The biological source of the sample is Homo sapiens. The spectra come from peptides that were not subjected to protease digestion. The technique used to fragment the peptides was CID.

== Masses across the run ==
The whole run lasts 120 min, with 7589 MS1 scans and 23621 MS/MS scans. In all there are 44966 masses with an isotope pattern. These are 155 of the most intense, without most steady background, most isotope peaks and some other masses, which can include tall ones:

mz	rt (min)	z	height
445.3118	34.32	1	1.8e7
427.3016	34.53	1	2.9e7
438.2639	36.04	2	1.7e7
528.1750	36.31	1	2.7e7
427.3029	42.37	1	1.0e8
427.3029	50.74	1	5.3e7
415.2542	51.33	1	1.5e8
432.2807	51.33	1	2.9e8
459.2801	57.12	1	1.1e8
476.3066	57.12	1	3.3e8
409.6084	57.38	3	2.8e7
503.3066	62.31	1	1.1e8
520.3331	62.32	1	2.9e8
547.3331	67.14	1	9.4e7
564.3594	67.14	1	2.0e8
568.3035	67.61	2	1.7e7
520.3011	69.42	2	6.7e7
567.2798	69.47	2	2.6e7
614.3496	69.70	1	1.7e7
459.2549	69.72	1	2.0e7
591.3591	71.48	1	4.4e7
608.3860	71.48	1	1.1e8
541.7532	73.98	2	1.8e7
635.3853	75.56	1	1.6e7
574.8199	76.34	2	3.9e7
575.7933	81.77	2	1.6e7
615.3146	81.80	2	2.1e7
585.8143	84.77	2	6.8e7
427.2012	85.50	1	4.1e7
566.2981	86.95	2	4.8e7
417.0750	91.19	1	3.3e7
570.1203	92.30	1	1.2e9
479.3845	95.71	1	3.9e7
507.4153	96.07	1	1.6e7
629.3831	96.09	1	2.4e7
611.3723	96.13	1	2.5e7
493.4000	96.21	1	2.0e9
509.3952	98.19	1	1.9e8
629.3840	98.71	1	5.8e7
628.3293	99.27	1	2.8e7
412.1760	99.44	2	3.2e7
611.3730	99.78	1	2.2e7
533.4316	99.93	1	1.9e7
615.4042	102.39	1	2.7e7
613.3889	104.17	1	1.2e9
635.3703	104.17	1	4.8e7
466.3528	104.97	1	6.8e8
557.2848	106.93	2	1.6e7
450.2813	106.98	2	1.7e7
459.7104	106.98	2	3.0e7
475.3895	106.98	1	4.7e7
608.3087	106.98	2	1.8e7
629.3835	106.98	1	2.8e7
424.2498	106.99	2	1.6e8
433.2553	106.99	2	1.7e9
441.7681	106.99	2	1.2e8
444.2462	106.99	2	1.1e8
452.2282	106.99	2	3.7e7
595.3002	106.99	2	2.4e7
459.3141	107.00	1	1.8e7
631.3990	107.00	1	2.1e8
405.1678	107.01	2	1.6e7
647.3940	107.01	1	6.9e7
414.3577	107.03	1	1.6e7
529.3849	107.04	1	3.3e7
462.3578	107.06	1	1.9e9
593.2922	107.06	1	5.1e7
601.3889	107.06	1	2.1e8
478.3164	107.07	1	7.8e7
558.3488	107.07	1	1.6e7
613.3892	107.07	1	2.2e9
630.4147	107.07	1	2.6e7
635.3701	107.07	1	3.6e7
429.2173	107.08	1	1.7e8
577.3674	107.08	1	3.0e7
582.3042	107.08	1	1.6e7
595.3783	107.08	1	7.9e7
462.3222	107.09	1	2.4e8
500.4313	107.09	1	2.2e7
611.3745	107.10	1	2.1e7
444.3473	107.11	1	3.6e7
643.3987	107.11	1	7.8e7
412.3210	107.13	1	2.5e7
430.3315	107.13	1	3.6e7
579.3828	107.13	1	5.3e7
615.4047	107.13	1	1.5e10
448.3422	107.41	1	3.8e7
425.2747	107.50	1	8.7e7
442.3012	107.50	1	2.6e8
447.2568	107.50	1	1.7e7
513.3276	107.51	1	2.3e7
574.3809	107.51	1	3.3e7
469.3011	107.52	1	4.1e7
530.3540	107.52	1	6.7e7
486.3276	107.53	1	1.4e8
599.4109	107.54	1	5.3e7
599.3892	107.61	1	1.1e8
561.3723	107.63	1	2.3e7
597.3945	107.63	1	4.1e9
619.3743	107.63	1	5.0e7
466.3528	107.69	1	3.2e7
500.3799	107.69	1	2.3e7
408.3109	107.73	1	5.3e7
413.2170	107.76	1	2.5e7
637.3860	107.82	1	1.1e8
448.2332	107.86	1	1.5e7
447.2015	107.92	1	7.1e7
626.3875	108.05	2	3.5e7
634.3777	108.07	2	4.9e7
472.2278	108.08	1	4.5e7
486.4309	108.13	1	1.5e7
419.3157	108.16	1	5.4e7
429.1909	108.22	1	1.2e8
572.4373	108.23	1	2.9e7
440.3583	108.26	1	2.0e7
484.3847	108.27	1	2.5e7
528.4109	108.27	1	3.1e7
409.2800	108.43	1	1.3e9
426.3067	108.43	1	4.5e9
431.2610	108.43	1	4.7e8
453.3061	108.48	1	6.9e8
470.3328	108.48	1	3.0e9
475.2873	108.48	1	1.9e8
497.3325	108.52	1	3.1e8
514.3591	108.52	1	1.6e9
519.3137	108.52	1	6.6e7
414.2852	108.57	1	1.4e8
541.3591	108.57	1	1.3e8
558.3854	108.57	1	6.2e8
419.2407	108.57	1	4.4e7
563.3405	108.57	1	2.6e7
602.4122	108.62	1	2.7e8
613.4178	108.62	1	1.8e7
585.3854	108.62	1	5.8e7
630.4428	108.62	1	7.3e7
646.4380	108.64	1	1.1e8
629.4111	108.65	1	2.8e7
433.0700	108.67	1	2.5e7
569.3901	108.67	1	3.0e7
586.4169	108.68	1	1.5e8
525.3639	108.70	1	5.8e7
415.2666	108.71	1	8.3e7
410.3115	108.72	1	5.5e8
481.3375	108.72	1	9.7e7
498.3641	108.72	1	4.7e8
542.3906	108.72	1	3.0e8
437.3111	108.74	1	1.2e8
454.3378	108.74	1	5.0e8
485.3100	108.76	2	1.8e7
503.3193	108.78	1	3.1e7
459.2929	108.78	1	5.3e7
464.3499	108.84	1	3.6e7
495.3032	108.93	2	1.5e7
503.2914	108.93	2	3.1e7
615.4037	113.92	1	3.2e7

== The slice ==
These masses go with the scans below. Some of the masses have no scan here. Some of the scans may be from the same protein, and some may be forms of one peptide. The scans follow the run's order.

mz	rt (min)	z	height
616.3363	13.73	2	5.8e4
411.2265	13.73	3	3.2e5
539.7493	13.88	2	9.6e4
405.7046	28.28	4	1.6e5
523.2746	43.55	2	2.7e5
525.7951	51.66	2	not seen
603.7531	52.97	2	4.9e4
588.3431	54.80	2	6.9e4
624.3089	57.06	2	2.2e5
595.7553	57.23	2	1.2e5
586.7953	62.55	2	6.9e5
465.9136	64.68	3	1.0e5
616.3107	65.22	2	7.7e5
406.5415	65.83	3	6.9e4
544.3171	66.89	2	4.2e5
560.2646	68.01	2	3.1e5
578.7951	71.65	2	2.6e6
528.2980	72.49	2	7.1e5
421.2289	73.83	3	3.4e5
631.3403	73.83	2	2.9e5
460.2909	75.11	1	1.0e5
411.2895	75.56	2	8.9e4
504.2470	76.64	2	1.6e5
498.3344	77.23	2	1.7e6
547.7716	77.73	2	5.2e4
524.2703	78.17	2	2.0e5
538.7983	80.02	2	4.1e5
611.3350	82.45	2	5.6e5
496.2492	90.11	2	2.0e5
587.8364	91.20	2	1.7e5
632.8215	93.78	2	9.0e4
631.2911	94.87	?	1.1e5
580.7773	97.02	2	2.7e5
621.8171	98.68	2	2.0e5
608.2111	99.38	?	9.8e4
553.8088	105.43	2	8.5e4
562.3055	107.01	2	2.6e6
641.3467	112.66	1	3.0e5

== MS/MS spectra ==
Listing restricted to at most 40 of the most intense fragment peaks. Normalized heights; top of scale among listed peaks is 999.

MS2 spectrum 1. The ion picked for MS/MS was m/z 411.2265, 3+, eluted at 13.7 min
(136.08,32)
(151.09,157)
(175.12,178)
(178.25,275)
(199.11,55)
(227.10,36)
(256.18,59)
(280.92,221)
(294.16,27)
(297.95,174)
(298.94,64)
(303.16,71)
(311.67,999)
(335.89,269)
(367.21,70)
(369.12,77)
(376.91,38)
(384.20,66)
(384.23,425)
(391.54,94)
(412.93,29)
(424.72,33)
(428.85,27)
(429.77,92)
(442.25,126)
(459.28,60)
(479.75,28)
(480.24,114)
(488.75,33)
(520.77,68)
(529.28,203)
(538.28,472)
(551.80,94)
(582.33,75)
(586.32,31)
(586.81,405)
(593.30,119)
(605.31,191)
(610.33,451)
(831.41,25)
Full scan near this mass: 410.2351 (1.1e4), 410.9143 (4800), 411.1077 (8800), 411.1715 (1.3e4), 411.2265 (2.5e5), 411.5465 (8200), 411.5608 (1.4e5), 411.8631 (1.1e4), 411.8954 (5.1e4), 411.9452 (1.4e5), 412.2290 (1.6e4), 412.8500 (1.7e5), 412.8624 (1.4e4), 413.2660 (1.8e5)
Possible sequences:
  RVQPEYQRR 99%
Ion assignments: imm(Y) (136.08) | y1 (175.12) | int PE-CO (199.11) | int PE (227.10) | b2 (256.18) | y4-NH3²⁺ (303.16) | y4²⁺ (311.67) | b3-NH3 (367.21) | b3 (384.23) | y6²⁺ (424.72) | y3-NH3 (442.25) | y3 (459.28) | y7-H2O²⁺ (479.75) | y7-NH3²⁺ (480.24) | y7²⁺ (488.75) | b8-NH3²⁺ (520.77) | b8²⁺ (529.28) | y8²⁺ (538.28) | a5 (582.33) | b5-NH3 (593.30) | y4-NH3 (605.31) | b5 (610.33) | y6-NH3 (831.41)

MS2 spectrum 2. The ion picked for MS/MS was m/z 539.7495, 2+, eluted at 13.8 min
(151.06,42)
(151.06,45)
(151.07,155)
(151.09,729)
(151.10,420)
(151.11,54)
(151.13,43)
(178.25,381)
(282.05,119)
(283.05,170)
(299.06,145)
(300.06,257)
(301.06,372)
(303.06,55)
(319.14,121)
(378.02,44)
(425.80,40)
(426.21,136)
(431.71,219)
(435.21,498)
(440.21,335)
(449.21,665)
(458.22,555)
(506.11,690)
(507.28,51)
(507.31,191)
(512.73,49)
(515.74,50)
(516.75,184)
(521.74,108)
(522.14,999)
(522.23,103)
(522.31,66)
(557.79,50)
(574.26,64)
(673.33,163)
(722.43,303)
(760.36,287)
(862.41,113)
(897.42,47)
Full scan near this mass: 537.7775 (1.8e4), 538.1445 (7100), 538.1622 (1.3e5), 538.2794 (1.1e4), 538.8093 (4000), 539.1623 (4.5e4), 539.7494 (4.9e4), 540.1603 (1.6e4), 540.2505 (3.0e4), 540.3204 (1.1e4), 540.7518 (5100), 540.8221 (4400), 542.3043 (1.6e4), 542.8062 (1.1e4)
Possible sequences:
  SENSRVSHY 98%
Ion assignments: y2 (319.14) | y7²⁺ (431.71) | b8-H2O²⁺ (440.21) | b8²⁺ (449.21) | b5 (574.26) | b6 (673.33) | b7 (760.36) | y7 (862.41) | b8 (897.42)

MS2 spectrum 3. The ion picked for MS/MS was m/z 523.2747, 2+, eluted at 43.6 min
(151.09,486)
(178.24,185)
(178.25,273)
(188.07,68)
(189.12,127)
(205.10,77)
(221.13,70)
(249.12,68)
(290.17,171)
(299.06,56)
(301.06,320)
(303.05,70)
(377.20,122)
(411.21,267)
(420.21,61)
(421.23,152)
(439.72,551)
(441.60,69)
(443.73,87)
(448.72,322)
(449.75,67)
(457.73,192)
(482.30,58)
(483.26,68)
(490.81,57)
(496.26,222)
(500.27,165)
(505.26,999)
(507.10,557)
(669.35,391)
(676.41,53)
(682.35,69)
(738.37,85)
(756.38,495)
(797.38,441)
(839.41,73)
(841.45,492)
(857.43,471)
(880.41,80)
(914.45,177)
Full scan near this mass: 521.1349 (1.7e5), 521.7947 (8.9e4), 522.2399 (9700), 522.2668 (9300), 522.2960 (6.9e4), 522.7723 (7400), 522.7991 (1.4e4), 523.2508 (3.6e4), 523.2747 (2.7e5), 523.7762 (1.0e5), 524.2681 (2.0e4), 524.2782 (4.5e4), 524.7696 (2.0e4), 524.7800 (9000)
Possible sequences:
  APRGTWSTGL 98%
Ion assignments: b2-H2O (151.09) | y2 (189.12) | y3 (290.17) | y4 (377.20) | b8-H2O²⁺ (420.21) | b9-H2O²⁺ (448.72) | b9²⁺ (457.73) | b6 (669.35) | b7-H2O (738.37) | b7 (756.38) | b8-H2O (839.41) | b8 (857.43) | b9 (914.45)

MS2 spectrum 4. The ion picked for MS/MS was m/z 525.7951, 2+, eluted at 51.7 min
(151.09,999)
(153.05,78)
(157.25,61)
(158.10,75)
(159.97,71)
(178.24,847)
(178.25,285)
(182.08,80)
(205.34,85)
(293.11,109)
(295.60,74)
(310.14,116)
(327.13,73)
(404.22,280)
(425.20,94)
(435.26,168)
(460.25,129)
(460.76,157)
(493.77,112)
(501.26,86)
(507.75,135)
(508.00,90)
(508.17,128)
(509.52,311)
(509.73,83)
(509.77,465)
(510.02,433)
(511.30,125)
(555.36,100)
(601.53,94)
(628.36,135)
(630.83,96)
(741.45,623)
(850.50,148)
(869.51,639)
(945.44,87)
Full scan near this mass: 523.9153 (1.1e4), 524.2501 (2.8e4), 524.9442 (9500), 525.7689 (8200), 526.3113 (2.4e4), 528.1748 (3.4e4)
Possible sequences:
  AEVKSLIQY 99%
Ion assignments: y1 (182.08) | y2-NH3 (293.11) | y2 (310.14) | b8²⁺ (435.26) | b6 (628.36) | b7 (741.45) | y7 (850.50) | b8 (869.51)

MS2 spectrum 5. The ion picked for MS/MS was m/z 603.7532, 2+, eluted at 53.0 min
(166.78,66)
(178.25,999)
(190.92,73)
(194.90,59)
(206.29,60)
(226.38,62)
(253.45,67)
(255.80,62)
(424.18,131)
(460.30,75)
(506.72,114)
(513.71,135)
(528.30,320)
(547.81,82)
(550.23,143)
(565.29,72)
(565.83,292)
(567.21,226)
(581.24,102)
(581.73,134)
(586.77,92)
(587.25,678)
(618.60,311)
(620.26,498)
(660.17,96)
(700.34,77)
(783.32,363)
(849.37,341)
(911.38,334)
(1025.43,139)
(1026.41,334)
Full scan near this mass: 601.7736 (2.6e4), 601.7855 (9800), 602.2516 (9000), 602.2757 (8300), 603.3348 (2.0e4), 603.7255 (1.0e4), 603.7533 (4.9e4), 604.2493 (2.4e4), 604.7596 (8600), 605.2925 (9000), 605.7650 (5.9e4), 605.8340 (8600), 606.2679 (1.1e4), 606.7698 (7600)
Possible sequences:
  M[Oxidation]EETIYQNY 99%
Ion assignments: y3 (424.18) | y4 (587.25) | b5 (620.26) | y5 (700.34) | b6 (783.32) | b7 (911.38) | b8 (1025.43)

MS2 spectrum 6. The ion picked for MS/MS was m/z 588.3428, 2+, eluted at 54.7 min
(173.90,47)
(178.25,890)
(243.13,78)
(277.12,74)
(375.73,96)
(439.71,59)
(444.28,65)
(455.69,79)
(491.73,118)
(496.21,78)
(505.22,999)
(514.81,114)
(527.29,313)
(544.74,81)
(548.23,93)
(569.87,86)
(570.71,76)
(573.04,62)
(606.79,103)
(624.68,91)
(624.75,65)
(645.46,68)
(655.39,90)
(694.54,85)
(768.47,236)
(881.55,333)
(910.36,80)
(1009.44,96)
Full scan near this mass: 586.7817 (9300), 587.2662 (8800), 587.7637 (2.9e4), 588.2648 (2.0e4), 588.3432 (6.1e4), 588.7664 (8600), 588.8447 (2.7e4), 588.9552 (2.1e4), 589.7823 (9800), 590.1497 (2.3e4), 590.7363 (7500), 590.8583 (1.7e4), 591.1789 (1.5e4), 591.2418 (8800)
Possible sequences:
  REIQKILEF 99%
Ion assignments: y2-H2O (277.12) | b6-H2O²⁺ (375.73) | b4 (527.29) | b5 (655.39) | b6 (768.47) | b7 (881.55)

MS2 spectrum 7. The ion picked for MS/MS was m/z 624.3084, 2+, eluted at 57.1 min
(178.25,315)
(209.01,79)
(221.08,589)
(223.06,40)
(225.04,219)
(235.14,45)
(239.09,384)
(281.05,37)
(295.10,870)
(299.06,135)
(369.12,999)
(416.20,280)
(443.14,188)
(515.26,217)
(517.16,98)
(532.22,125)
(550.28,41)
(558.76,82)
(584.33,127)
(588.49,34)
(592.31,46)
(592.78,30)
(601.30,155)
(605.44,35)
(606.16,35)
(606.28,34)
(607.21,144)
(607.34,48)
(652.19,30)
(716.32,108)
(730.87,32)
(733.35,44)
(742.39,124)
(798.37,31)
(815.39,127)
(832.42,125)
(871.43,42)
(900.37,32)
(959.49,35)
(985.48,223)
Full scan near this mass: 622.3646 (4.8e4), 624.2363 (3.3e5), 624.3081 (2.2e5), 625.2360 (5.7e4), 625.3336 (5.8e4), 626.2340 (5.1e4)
Possible sequences:
  VYNENLVHM[Oxidation]I 98%
Ion assignments: a2 (235.14) | y3 (416.20) | y4 (515.26) | b9²⁺ (558.76) | parent-CH4SO²⁺ (592.31) | b6-NH3 (716.32) | b6 (733.35) | y6 (742.39) | b7-NH3 (815.39) | b7 (832.42) | y7 (871.43) | y8 (985.48)

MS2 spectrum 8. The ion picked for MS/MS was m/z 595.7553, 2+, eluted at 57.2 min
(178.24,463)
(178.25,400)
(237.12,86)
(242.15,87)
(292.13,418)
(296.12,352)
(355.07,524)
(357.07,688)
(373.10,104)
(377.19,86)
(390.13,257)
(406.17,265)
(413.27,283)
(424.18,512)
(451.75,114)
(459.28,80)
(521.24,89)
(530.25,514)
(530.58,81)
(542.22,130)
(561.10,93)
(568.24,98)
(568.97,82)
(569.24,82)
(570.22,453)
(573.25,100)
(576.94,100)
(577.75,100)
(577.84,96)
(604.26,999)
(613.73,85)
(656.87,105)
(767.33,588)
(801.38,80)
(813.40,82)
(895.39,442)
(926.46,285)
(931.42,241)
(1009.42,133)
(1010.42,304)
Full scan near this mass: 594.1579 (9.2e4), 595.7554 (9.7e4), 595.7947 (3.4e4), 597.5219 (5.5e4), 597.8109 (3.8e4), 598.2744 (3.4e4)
Compared with scan 5, this peptide measures about 16.00 Da lighter. Recurring here: that scan's y3. Shifted by that mass: that scan's b5 to 604.26, b6 to 767.33, b7 to 895.39, b8 to 1009.42.
Possible sequences:
  MEETIYQNY 99%
Ion assignments: y2 (296.12) | b3 (390.13) | y3-H2O (406.17) | y3 (424.18) | y4-H2O (569.24) | y4-NH3 (570.22) | b5 (604.26) | b6 (767.33) | y6 (801.38) | b7 (895.39) | b8 (1009.42)

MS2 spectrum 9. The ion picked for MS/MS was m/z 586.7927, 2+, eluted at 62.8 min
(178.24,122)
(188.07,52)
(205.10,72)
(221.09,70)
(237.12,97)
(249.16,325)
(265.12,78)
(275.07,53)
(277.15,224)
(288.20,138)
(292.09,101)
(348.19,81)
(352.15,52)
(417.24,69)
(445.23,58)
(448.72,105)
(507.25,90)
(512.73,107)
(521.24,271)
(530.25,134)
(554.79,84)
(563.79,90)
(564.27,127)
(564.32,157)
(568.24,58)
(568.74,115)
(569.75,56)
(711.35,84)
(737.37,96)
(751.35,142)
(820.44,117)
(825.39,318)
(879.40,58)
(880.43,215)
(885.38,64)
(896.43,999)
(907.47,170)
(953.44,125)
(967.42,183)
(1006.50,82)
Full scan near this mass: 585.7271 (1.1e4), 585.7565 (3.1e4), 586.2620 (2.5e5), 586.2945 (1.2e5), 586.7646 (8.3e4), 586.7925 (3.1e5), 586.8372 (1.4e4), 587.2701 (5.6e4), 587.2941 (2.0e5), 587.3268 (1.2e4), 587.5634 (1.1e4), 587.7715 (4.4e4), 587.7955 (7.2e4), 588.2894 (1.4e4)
Possible sequences:
  LYANM[Oxidation]FERL 99%
Ion assignments: a2 (249.16) | b2 (277.15) | y2 (288.20) | b3 (348.19) | y3 (417.24) | y7²⁺ (448.72) | b8-NH3²⁺ (512.73) | b8²⁺ (521.24) | y8²⁺ (530.25) | parent-CH4SO²⁺ (554.79) | y4 (564.32) | y5 (711.35) | y6 (825.39) | y7-NH3 (879.40) | b7 (885.38) | y7 (896.43)
Looks chimeric with: TYSPALNKMF/2 at m/z 586.29, with b2 (265.12) | b3 (352.15) | y7 (820.44) | y8 (907.47) | b9 (1006.50)

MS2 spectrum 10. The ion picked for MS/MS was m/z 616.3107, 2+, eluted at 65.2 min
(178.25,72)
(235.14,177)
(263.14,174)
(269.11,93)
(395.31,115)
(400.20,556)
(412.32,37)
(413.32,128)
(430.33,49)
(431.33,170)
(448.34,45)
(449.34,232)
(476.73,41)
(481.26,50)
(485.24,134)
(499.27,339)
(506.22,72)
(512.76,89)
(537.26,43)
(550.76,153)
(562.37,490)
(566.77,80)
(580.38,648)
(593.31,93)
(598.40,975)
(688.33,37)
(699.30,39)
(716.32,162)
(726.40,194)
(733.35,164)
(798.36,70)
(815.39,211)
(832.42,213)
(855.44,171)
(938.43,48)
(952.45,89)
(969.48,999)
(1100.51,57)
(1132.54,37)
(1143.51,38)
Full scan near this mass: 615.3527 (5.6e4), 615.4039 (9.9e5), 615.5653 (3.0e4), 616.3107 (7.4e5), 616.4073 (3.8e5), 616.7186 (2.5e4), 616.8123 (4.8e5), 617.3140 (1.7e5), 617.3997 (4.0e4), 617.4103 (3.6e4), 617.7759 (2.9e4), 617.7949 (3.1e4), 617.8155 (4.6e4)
Relative to scan 7, the neutral mass is about 16.00 Da lighter. Recurring here: scan 7's b6 and b7. Shifted by that mass, divided by the ion's charge: that scan's b9²⁺ to 550.76, y3 to 400.20, y4 to 499.27, y6 to 726.40, y7 to 855.44.
Possible sequences:
  VYNENLVHMI 99%
Ion assignments: a2 (235.14) | b2 (263.14) | int HM (269.11) | y3 (400.20) | b8-NH3²⁺ (476.73) | y4-H2O (481.26) | b8²⁺ (485.24) | y4 (499.27) | b4 (506.22) | b9²⁺ (550.76) | y9²⁺ (566.77) | b6-NH3 (716.32) | y6 (726.40) | b6 (733.35) | b7-NH3 (815.39) | b7 (832.42) | y7 (855.44) | b8-NH3 (952.45) | b8 (969.48) | b9 (1100.51) | y9 (1132.54)

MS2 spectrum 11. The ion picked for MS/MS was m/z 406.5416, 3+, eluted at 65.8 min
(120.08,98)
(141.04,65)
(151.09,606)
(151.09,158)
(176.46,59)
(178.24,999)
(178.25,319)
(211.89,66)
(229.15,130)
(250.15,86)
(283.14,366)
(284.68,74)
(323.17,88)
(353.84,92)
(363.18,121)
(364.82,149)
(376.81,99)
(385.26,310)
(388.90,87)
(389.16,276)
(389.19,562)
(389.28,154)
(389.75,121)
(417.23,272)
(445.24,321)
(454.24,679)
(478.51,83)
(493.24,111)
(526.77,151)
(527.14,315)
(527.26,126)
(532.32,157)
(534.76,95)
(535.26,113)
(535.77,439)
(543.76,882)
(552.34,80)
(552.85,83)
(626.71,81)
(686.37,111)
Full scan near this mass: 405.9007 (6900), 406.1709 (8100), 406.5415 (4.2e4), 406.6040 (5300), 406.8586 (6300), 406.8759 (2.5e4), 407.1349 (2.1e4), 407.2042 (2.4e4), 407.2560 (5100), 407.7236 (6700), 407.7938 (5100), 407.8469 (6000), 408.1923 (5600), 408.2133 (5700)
Possible sequences:
  FYSRFHFTL 99%
Ion assignments: imm(F) (120.08) | a2 (283.14) | y7-H2O²⁺ (445.24) | y7²⁺ (454.24) | b7²⁺ (493.24) | y8-H2O²⁺ (526.77) | y8-NH3²⁺ (527.26) | b8-H2O²⁺ (534.76) | b8-H2O²⁺ M+1 (535.26) | y8²⁺ (535.77) | b8²⁺ (543.76)

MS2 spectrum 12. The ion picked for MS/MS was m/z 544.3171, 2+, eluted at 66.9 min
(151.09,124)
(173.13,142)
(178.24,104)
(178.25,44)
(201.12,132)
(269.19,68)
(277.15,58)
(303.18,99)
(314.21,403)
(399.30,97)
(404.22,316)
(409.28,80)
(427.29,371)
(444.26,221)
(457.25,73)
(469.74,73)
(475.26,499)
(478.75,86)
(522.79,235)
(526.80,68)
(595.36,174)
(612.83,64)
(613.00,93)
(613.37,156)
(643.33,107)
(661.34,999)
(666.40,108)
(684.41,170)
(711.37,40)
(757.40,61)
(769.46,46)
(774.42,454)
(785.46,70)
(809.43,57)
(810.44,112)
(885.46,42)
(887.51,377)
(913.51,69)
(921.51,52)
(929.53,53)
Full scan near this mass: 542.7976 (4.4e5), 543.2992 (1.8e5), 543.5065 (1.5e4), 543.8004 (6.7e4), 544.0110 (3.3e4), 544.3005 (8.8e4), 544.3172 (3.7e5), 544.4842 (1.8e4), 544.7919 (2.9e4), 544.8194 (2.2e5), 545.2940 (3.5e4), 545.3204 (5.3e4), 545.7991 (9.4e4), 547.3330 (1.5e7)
Possible sequences:
  SILLWATQR 99%
Ion assignments: a2 (173.13) | b2 (201.12) | y2 (303.18) | b3 (314.21) | a4 (399.30) | y3 (404.22) | b4-H2O (409.28) | b4 (427.29) | y7²⁺ (444.26) | y4-H2O (457.25) | y4 (475.26) | b5-H2O (595.36) | b5 (613.37) | y5-H2O (643.33) | y5 (661.34) | b6-H2O (666.40) | b6 (684.41) | y6-NH3 (757.40) | y6 (774.42) | b7 (785.46) | y7 (887.51) | b8 (913.51)

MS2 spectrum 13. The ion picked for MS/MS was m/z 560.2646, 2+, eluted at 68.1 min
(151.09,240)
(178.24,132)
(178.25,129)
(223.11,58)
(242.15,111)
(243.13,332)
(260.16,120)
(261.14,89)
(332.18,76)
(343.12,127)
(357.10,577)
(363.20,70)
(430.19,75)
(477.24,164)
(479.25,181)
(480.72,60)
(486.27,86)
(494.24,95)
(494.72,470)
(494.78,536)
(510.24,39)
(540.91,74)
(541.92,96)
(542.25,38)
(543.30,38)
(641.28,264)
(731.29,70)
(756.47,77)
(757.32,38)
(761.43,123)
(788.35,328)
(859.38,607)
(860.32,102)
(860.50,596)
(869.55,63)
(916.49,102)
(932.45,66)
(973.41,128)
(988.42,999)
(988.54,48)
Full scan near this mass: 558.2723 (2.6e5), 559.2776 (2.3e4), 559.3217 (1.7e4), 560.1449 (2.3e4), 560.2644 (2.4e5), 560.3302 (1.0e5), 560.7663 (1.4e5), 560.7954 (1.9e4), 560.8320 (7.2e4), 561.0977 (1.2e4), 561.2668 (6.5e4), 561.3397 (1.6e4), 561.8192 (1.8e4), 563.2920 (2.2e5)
Possible sequences:
  KYAMM[Oxidation]FAEL 85%
  KYAM[Oxidation]MFAEL 10%
Ion assignments (best match): y2-H2O (243.13) | y2 (261.14) | y3 (332.18) | b3 (363.20) | b7²⁺ (430.19) | y4 (479.25) | b4 (494.24) | b8²⁺ (494.72) | b5 (641.28) | y6 (757.32) | b6 (788.35) | b7 (859.38) | y8-H2O (973.41) | b8 (988.42)

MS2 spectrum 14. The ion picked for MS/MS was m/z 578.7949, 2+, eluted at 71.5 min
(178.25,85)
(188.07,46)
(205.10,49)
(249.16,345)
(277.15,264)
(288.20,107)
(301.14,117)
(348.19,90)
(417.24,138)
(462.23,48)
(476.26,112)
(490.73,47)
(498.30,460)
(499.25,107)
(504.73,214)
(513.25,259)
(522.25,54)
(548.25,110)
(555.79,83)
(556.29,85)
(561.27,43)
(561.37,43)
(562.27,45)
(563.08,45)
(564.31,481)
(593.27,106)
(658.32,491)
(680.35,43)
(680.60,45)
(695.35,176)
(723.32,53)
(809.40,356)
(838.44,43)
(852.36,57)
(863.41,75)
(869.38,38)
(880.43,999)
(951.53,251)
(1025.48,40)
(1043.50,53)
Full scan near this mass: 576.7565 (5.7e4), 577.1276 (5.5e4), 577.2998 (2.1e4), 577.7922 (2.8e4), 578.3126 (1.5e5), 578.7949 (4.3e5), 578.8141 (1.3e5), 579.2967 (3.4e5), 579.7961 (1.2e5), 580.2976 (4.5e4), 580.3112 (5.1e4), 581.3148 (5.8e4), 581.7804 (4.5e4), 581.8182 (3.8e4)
Against scan 9, this peptide measures about 16.00 Da lighter. Shared peaks include scan 9's b2, b3, y2, y3 and y4. Shifted by that mass, divided by the ion's charge: scan 9's b7 to 869.38, b8²⁺ to 513.25, y5 to 695.35, y6 to 809.40, y7 to 880.43.
Possible sequences:
  LYANMFERL 99%
Ion assignments: a2 (249.16) | b2 (277.15) | y2 (288.20) | b3 (348.19) | y3 (417.24) | b4 (462.23) | b8-NH3²⁺ (504.73) | b8²⁺ (513.25) | y8²⁺ (522.25) | y4 (564.31) | b5 (593.27) | y5 (695.35) | b6-NH3 (723.32) | y6 (809.40) | b7-NH3 (852.36) | y7-NH3 (863.41) | b7 (869.38) | y7 (880.43) | b8 (1025.48) | y8 (1043.50)
Looks chimeric with: RELVPQDLW/2 at m/z 578.31, with y1 (205.10) | b4 (498.30) | y5 (658.32) | b7 (838.44) | b8 (951.53)

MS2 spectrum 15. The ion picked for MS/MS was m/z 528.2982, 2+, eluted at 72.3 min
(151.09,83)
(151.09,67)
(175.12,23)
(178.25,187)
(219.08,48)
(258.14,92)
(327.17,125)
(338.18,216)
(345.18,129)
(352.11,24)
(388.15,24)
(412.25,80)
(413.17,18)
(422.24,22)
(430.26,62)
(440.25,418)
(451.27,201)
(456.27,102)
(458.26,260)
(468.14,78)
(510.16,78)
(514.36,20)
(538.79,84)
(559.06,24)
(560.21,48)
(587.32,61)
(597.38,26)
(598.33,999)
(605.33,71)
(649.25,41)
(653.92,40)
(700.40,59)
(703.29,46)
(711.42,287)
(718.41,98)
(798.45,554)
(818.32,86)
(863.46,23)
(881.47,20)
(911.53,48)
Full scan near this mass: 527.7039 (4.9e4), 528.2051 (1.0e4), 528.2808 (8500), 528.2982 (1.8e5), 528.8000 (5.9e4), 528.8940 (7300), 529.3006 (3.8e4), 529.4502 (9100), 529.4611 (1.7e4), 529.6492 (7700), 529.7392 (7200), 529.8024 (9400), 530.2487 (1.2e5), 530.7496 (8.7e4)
Possible sequences:
  SGLSIFIYR 99%
Ion assignments: y1 (175.12) | b3 (258.14) | b4-H2O (327.17) | y2 (338.18) | b4 (345.18) | a5 (430.26) | b5-H2O (440.25) | y3 (451.27) | y7²⁺ (456.27) | b5 (458.26) | b6-H2O (587.32) | y4 (598.33) | b6 (605.33) | b7-H2O (700.40) | y5 (711.42) | b7 (718.41) | y6 (798.45) | b8-H2O (863.46) | b8 (881.47) | y7 (911.53)

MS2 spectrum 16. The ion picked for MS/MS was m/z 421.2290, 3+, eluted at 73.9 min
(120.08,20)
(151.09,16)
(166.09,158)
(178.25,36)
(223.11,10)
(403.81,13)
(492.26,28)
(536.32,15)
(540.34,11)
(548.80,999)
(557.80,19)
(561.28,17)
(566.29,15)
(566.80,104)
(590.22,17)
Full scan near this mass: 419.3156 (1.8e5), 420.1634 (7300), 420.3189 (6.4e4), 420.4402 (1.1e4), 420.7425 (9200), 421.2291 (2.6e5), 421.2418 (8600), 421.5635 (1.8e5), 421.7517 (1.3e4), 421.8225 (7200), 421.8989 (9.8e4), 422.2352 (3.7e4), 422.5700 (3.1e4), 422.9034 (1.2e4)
Possible sequences:
  RFQEKFFIF 90%
Ion assignments: imm(F) (120.08) | y1 (166.09) | b7²⁺ (492.26) | int KFFI (536.32) | b8²⁺ (548.80) | b4 (561.28)

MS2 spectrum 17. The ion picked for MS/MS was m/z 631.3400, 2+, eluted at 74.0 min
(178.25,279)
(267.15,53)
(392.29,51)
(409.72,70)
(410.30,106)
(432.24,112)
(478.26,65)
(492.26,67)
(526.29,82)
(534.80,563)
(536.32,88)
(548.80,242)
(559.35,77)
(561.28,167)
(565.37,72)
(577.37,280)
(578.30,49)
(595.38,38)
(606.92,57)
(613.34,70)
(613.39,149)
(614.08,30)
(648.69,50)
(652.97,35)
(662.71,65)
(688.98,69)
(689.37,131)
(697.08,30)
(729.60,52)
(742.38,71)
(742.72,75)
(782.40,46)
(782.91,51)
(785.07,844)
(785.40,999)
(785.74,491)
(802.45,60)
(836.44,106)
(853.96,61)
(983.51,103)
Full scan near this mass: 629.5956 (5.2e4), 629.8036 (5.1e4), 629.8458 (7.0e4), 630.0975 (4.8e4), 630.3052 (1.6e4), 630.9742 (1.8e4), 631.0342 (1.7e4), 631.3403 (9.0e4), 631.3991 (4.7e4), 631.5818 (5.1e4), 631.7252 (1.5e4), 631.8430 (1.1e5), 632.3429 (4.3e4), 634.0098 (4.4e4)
Same neutral mass as scan 16, at another charge and at about the same time. Recurring here: that scan's b4, b7²⁺ and b8²⁺.
Possible sequences:
  RFQEKFFIF 99%
Ion assignments: b6-H2O²⁺ (409.72) | b3 (432.24) | b7²⁺ (492.26) | b8²⁺ (548.80) | b4 (561.28) | b5 (689.37) | b6 (836.44) | b7 (983.51)

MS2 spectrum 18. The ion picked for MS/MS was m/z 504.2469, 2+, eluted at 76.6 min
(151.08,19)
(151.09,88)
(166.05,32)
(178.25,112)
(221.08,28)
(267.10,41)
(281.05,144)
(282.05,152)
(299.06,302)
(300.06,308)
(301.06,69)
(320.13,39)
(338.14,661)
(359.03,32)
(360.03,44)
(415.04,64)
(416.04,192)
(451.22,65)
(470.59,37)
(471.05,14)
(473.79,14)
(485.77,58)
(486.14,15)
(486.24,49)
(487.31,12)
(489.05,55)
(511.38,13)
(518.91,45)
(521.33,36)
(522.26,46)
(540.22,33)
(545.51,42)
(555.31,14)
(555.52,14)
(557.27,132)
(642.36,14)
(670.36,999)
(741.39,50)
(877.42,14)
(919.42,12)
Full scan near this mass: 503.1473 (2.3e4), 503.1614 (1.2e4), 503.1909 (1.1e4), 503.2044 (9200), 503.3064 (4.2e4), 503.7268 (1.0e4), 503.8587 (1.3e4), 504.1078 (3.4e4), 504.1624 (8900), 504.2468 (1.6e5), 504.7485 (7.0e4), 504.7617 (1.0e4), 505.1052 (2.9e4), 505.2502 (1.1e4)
Possible sequences:
  AWDIAIATM[Oxidation] 99%
Ion assignments: y1 (166.05) | y2 (267.10) | y3-H2O (320.13) | y3 (338.14) | y4 (451.22) | b4 (486.24) | y5 (522.26) | b5 (557.27) | a6 (642.36) | b6 (670.36) | b7 (741.39)

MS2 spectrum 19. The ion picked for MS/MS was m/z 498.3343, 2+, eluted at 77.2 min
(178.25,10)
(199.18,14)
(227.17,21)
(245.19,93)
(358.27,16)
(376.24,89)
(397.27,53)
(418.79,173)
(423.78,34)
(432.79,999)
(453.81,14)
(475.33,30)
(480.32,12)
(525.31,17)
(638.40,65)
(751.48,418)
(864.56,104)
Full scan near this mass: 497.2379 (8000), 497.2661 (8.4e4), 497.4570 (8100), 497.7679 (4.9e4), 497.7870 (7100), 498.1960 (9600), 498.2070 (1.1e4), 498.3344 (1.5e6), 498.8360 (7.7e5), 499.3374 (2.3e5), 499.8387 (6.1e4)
Possible sequences:
  APRTVLLLL 75%
  RPASLLLLL 5%
  RGTPLLLLL 5%
Ion assignments (best match): y2-H2O (227.17) | y2 (245.19) | y3 (358.27) | b7²⁺ (376.24) | b8-H2O²⁺ (423.78) | b8²⁺ (432.79) | y8-H2O²⁺ (453.81) | b5 (525.31) | b6 (638.40) | b7 (751.48) | b8 (864.56)

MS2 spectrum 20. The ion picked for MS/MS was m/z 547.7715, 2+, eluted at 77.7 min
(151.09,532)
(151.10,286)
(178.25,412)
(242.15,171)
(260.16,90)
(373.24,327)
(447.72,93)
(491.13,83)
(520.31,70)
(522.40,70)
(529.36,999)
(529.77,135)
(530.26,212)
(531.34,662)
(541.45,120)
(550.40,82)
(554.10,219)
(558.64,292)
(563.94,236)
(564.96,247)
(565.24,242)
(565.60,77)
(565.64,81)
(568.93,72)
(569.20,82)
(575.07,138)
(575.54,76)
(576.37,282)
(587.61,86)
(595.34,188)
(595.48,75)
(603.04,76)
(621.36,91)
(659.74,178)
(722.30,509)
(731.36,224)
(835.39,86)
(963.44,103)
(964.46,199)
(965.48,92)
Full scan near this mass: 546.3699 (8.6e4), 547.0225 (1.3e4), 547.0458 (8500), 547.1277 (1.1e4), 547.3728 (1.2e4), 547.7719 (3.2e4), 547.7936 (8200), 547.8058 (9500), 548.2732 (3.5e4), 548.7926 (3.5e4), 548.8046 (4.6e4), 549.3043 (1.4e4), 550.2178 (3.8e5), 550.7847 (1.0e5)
Possible sequences:
  EESQTFLQL 99%
Ion assignments: y2-H2O (242.15) | y2 (260.16) | y3 (373.24) | y4 (520.31) | y5 (621.36) | b6 (722.30) | b7 (835.39) | b8 (963.44)

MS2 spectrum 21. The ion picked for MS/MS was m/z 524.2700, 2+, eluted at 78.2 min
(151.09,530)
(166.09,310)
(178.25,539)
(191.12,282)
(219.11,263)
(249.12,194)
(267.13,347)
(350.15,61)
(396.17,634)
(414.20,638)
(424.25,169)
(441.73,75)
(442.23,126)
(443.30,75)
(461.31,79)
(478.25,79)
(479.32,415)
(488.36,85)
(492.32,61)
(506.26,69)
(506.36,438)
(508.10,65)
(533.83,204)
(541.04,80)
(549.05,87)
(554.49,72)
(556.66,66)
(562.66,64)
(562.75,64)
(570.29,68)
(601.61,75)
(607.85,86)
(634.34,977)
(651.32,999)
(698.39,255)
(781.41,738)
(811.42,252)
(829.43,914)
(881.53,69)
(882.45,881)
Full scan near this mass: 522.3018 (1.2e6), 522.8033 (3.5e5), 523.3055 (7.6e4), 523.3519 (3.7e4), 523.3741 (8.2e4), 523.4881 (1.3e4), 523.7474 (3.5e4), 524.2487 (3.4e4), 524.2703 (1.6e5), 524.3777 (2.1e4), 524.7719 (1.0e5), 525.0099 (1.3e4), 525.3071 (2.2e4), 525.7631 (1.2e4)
Possible sequences:
  AFMKGVFTF 99%
Ion assignments: y1 (166.09) | a2 (191.12) | b2 (219.11) | y2-H2O (249.12) | y2 (267.13) | b3 (350.15) | y3 (414.20) | b8²⁺ (441.73) | b4 (478.25) | y5 (570.29) | b6 (634.34) | y6 (698.39) | b7 (781.41) | y7-H2O (811.42) | y7 (829.43) | b8 (882.45)

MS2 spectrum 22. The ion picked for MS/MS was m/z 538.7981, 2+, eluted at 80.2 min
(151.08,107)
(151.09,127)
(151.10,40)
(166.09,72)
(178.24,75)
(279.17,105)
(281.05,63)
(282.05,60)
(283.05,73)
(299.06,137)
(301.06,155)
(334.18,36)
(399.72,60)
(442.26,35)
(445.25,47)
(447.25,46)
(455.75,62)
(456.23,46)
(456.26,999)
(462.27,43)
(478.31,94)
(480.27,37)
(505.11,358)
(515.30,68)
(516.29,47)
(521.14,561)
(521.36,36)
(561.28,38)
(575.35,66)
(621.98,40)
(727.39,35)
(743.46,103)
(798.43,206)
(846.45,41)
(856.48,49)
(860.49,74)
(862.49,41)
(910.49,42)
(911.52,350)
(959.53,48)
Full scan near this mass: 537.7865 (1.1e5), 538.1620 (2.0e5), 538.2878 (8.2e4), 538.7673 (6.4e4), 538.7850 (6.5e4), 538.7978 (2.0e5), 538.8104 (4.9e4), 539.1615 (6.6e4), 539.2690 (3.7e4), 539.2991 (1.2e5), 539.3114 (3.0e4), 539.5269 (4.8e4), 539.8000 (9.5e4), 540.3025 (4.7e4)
Possible sequences:
  RLPSSWALF 90%
Ion assignments: y1 (166.09) | y2 (279.17) | b7²⁺ (399.72) | b8-H2O²⁺ (447.25) | b8²⁺ (456.26) | b6 (727.39) | b7 (798.43) | b8 (911.52)

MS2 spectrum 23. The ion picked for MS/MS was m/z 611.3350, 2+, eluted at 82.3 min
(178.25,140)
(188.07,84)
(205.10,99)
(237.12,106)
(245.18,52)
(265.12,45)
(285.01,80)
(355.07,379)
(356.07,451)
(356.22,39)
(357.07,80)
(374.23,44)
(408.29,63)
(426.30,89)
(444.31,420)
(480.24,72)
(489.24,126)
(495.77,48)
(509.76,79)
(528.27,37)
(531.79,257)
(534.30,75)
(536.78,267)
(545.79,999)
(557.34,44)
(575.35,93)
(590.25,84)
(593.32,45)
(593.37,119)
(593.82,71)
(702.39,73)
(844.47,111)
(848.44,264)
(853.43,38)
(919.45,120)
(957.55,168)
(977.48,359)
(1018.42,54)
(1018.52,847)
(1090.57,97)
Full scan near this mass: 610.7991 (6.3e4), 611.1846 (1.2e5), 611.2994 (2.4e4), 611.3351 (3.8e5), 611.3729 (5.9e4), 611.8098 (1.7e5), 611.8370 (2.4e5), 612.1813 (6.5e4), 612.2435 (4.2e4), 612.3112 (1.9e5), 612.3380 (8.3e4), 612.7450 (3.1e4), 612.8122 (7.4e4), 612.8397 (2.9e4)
Possible sequences:
  TYIRWQELL 99%
Ion assignments: a2 (237.12) | y2 (245.18) | b2 (265.12) | y3-H2O (356.22) | y3 (374.23) | b7-H2O²⁺ (480.24) | b7²⁺ (489.24) | b4 (534.30) | b8-H2O²⁺ (536.78) | b8²⁺ (545.79) | y6 (844.47) | b6 (848.44) | y7 (957.55) | b7 (977.48) | b8 (1090.57)

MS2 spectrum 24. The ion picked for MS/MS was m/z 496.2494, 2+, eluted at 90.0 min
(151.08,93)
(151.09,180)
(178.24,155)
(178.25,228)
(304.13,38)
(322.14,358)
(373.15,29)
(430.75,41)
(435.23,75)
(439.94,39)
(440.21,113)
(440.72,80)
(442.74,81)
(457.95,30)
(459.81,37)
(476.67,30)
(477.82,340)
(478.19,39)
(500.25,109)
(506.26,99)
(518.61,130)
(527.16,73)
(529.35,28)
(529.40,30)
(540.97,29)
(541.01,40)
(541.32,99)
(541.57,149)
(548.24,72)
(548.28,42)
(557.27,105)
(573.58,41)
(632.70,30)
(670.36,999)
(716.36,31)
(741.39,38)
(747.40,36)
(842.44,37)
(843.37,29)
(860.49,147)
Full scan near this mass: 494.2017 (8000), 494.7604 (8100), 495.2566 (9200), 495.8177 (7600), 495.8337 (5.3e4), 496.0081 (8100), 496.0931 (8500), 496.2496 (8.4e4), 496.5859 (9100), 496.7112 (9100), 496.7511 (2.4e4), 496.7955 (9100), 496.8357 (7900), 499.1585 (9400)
Against scan 18, the neutral mass is about 16.00 Da lighter. Recurring here: scan 18's b5, b6 and b7. Moved by the same mass: that scan's y3 to 322.14, y4 to 435.23, y5 to 506.26.
Possible sequences:
  AWDIAIATM 99%
Ion assignments: y3-H2O (304.13) | y3 (322.14) | b3 (373.15) | y4 (435.23) | y5 (506.26) | b5 (557.27) | b6 (670.36) | y7-H2O (716.36) | b7 (741.39) | b8 (842.44)

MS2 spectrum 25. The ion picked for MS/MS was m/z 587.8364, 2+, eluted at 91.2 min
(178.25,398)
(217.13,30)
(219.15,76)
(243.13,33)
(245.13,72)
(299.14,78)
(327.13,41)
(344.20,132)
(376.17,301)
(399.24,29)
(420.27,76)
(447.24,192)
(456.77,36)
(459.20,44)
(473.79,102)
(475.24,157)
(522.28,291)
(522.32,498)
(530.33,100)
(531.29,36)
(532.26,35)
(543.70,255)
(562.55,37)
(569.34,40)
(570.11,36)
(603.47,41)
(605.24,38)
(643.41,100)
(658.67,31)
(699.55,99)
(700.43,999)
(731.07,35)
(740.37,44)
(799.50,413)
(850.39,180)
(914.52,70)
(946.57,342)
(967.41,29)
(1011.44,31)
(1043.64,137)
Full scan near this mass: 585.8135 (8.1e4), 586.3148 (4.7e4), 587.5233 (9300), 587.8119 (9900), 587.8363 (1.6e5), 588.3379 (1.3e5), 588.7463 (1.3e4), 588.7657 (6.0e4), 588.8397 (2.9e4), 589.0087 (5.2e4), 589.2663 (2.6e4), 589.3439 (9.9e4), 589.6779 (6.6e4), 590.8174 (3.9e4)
Possible sequences:
  MPFVGLRLEL 99%
Ion assignments: int PF-CO (217.13) | y2-H2O (243.13) | int PF (245.13) | int PFV (344.20) | b3 (376.17) | int RLE (399.24) | a4 (447.24) | y8²⁺ (473.79) | b4 (475.24) | b9²⁺ (522.28) | y9²⁺ (522.32) | y4 (530.33) | b5 (532.26) | y5 (643.41) | y6 (700.43) | y7 (799.50) | b8 (914.52) | y8 (946.57)

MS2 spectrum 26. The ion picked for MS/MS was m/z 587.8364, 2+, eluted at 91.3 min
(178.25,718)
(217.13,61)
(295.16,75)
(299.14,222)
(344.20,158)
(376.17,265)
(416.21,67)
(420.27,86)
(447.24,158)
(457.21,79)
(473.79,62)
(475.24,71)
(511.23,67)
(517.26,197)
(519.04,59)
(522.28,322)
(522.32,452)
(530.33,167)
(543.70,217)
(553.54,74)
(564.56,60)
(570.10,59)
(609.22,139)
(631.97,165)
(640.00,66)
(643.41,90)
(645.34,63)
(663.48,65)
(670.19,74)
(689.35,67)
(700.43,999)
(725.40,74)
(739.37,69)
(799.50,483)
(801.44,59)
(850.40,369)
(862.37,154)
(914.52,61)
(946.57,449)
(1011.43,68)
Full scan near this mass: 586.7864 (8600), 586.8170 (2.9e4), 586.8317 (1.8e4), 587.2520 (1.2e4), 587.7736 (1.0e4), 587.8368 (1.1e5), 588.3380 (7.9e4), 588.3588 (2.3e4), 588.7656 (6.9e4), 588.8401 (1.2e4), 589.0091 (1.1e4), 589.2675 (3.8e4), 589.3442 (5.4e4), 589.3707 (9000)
The same precursor as scan 25 and at about the same time. Recurring here: scan 25's b9²⁺, y4, y5, y6, y7, y8, y8²⁺ and y9²⁺.
Possible sequences:
  MPFVGLRLEL 99%
Ion assignments: int PFV (344.20) | b3 (376.17) | a4 (447.24) | y8²⁺ (473.79) | b4 (475.24) | b9²⁺ (522.28) | y9²⁺ (522.32) | y4 (530.33) | y5 (643.41) | b6 (645.34) | y6 (700.43) | y7 (799.50) | b7 (801.44) | b8 (914.52) | y8 (946.57)

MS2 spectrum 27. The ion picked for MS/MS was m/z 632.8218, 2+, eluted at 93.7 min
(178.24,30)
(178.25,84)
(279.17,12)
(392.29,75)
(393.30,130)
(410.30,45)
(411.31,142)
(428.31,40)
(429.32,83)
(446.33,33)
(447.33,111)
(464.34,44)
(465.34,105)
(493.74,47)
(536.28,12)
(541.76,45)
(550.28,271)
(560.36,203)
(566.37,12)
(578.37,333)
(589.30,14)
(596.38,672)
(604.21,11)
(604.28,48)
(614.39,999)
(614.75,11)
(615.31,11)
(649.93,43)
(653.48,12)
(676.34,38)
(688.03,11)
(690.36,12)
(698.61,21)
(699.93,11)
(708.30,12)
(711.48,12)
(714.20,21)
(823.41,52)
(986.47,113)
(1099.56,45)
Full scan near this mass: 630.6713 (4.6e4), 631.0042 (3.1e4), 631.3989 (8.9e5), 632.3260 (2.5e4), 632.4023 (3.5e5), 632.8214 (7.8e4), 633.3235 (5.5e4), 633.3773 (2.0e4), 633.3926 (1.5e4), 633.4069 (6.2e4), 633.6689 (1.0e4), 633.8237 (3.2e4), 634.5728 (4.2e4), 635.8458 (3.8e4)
Possible sequences:
  RYENIFYLF 99%
Ion assignments: y2 (279.17) | b7²⁺ (493.74) | b8-NH3²⁺ (541.76) | b8²⁺ (550.28) | y4 (589.30) | b5 (676.34) | b6 (823.41) | b7 (986.47) | b8 (1099.56)

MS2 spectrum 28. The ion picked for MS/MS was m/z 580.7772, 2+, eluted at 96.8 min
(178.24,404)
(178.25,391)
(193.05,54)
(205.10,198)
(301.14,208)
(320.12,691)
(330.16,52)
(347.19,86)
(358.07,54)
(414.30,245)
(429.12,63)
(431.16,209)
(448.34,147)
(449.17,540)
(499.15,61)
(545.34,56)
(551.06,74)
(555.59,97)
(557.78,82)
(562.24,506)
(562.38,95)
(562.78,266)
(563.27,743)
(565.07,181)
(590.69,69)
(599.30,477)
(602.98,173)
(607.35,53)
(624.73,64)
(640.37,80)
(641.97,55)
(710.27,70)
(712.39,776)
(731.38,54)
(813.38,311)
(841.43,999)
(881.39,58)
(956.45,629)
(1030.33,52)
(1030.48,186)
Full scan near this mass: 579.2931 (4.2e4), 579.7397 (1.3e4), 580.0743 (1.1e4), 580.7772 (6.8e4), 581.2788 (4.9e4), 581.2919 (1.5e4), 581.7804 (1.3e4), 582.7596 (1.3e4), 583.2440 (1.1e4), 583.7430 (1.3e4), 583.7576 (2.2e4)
Possible sequences:
  QEIDILEDW 99%
Ion assignments: y1 (205.10) | y2 (320.12) | y3-H2O (431.16) | y3 (449.17) | b5 (599.30) | b6 (712.39) | b7 (841.43) | b8 (956.45)

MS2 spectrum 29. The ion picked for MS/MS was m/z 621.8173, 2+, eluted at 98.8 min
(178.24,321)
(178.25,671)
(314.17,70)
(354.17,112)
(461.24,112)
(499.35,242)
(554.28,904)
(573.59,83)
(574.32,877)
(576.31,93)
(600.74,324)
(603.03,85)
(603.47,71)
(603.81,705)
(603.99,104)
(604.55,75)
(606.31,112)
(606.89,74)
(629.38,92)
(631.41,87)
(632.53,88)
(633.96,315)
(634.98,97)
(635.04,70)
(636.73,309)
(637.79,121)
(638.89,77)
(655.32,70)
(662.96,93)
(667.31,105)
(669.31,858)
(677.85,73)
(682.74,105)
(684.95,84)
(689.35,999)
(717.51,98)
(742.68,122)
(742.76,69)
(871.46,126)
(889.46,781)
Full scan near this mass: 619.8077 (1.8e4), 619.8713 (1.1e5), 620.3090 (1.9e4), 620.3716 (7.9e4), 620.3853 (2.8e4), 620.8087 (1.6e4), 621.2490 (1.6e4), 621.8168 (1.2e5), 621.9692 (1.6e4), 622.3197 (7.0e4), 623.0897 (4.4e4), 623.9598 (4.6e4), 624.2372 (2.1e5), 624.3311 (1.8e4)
Possible sequences:
  AELFLDTVSTF 99%
Ion assignments: b3 (314.17) | y3 (354.17) | b4 (461.24) | y5 (554.28) | b5 (574.32) | y6 (669.31) | b6 (689.35) | b8-H2O (871.46) | b8 (889.46)

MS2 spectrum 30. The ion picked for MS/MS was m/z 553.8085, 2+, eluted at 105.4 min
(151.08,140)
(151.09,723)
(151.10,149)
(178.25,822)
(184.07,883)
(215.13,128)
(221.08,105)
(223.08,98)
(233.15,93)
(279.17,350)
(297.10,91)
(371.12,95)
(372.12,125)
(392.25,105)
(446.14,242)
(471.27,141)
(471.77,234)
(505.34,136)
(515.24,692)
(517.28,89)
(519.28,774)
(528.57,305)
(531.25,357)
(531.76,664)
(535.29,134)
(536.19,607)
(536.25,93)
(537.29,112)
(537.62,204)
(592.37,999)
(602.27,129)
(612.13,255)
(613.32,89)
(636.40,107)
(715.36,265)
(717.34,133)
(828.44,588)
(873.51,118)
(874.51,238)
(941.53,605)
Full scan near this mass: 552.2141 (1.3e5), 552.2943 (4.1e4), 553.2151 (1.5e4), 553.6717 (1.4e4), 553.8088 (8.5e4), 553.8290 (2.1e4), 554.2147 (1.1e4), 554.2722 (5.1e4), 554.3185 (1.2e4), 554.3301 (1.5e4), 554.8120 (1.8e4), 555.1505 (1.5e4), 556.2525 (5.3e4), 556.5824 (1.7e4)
Possible sequences:
  TENGLSLILF 99%
Ion assignments: y2 (279.17) | y3 (392.25) | y4 (505.34) | b5 (515.24) | y5 (592.37) | b6 (602.27) | b7 (715.36) | b8 (828.44) | b9 (941.53)

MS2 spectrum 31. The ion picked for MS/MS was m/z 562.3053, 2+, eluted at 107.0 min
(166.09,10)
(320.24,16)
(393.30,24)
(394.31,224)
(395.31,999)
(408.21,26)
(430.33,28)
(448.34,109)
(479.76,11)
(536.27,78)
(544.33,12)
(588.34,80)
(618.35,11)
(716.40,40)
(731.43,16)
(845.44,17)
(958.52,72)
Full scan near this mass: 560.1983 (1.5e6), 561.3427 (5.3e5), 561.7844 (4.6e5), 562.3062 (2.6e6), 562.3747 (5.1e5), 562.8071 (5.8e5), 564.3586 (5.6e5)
Possible sequences:
  VFDLIQELF 98%
Ion assignments: y1 (166.09) | y3 (408.21) | y4 (536.27) | b5 (588.34) | b6 (716.40) | b7 (845.44) | b8 (958.52)

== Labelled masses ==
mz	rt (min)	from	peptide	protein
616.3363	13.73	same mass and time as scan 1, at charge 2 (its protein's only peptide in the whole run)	RVQPEYQRR	RGP1 (rests on one peptide)
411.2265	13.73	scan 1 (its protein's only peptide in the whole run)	RVQPEYQRR	RGP1 (rests on one peptide)
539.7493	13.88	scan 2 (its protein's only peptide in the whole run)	SENSRVSHY	CRKL (or a close relative) (rests on one peptide)
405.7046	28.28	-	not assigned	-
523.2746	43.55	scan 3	APRGTWSTGL	PQBP1
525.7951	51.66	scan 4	AEVKSLIQY	SPG11
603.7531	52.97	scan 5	M[Oxidation]EETIYQNY	MCM2
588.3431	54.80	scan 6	REIQKILEF	SULT1A1 (or a close relative)
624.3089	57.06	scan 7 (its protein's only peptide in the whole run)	VYNENLVHM[Oxidation]I	BCAS2 (rests on one peptide)
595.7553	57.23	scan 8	MEETIYQNY	MCM2
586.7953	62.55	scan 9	LYANM[Oxidation]FERL	FKBP4
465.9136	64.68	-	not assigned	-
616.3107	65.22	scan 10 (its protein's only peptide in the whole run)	VYNENLVHMI	BCAS2 (rests on one peptide)
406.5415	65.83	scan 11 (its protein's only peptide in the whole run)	FYSRFHFTL	BAIAP3 (rests on one peptide)
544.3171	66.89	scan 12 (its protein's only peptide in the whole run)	SILLWATQR	ATRAID (rests on one peptide)
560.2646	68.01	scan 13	KYAMM[Oxidation]FAEL (site uncertain)	HUWE1
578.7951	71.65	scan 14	LYANMFERL	FKBP4
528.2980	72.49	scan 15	SGLSIFIYR	HUWE1
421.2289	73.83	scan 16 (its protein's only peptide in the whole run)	RFQEKFFIF	PIAS2 (rests on one peptide)
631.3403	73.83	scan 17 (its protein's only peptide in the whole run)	RFQEKFFIF	PIAS2 (rests on one peptide)
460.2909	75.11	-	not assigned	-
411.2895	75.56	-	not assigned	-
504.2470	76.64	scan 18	AWDIAIATM[Oxidation]	FKBP4
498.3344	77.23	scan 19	APRTVLLLL (uncertain)	-
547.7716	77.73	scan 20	EESQTFLQL	SPG11
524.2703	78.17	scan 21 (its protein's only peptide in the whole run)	AFMKGVFTF	TMEM141 (rests on one peptide)
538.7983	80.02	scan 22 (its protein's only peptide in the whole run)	RLPSSWALF	ITFG1 (rests on one peptide)
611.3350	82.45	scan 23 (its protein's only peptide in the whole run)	TYIRWQELL	FAM178B (rests on one peptide)
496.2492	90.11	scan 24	AWDIAIATM	FKBP4
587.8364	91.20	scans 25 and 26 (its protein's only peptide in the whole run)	MPFVGLRLEL	MED14 (rests on one peptide)
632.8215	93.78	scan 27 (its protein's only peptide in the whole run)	RYENIFYLF	MEI4 (rests on one peptide)
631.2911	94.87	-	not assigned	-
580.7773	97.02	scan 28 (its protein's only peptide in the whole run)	QEIDILEDW	BRMS1 (rests on one peptide)
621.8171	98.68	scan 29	AELFLDTVSTF	PSMD6
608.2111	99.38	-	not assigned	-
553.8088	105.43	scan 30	TENGLSLILF	SPG11
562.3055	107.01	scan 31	VFDLIQELF	PDS5A
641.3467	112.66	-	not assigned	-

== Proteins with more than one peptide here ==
- Scans 4, 20 and 30: 3 peptides of Spatacsin (SPG11, Q96JI7). These scans cover residues 485-494, 1386-1394 and 2078-2086 of its 2443 residues.
- Scans 9, 14, 18 and 24: 2 peptides of Peptidyl-prolyl cis-trans isomerase FKBP4 (FKBP4, Q02790). These scans cover residues 89-97 and 410-418 of its 459 residues.
- Scans 13 and 15: 2 peptides of E3 ubiquitin-protein ligase HUWE1 (HUWE1, Q7Z6Z7). These scans cover residues 451-459 and 1790-1798 of its 4374 residues.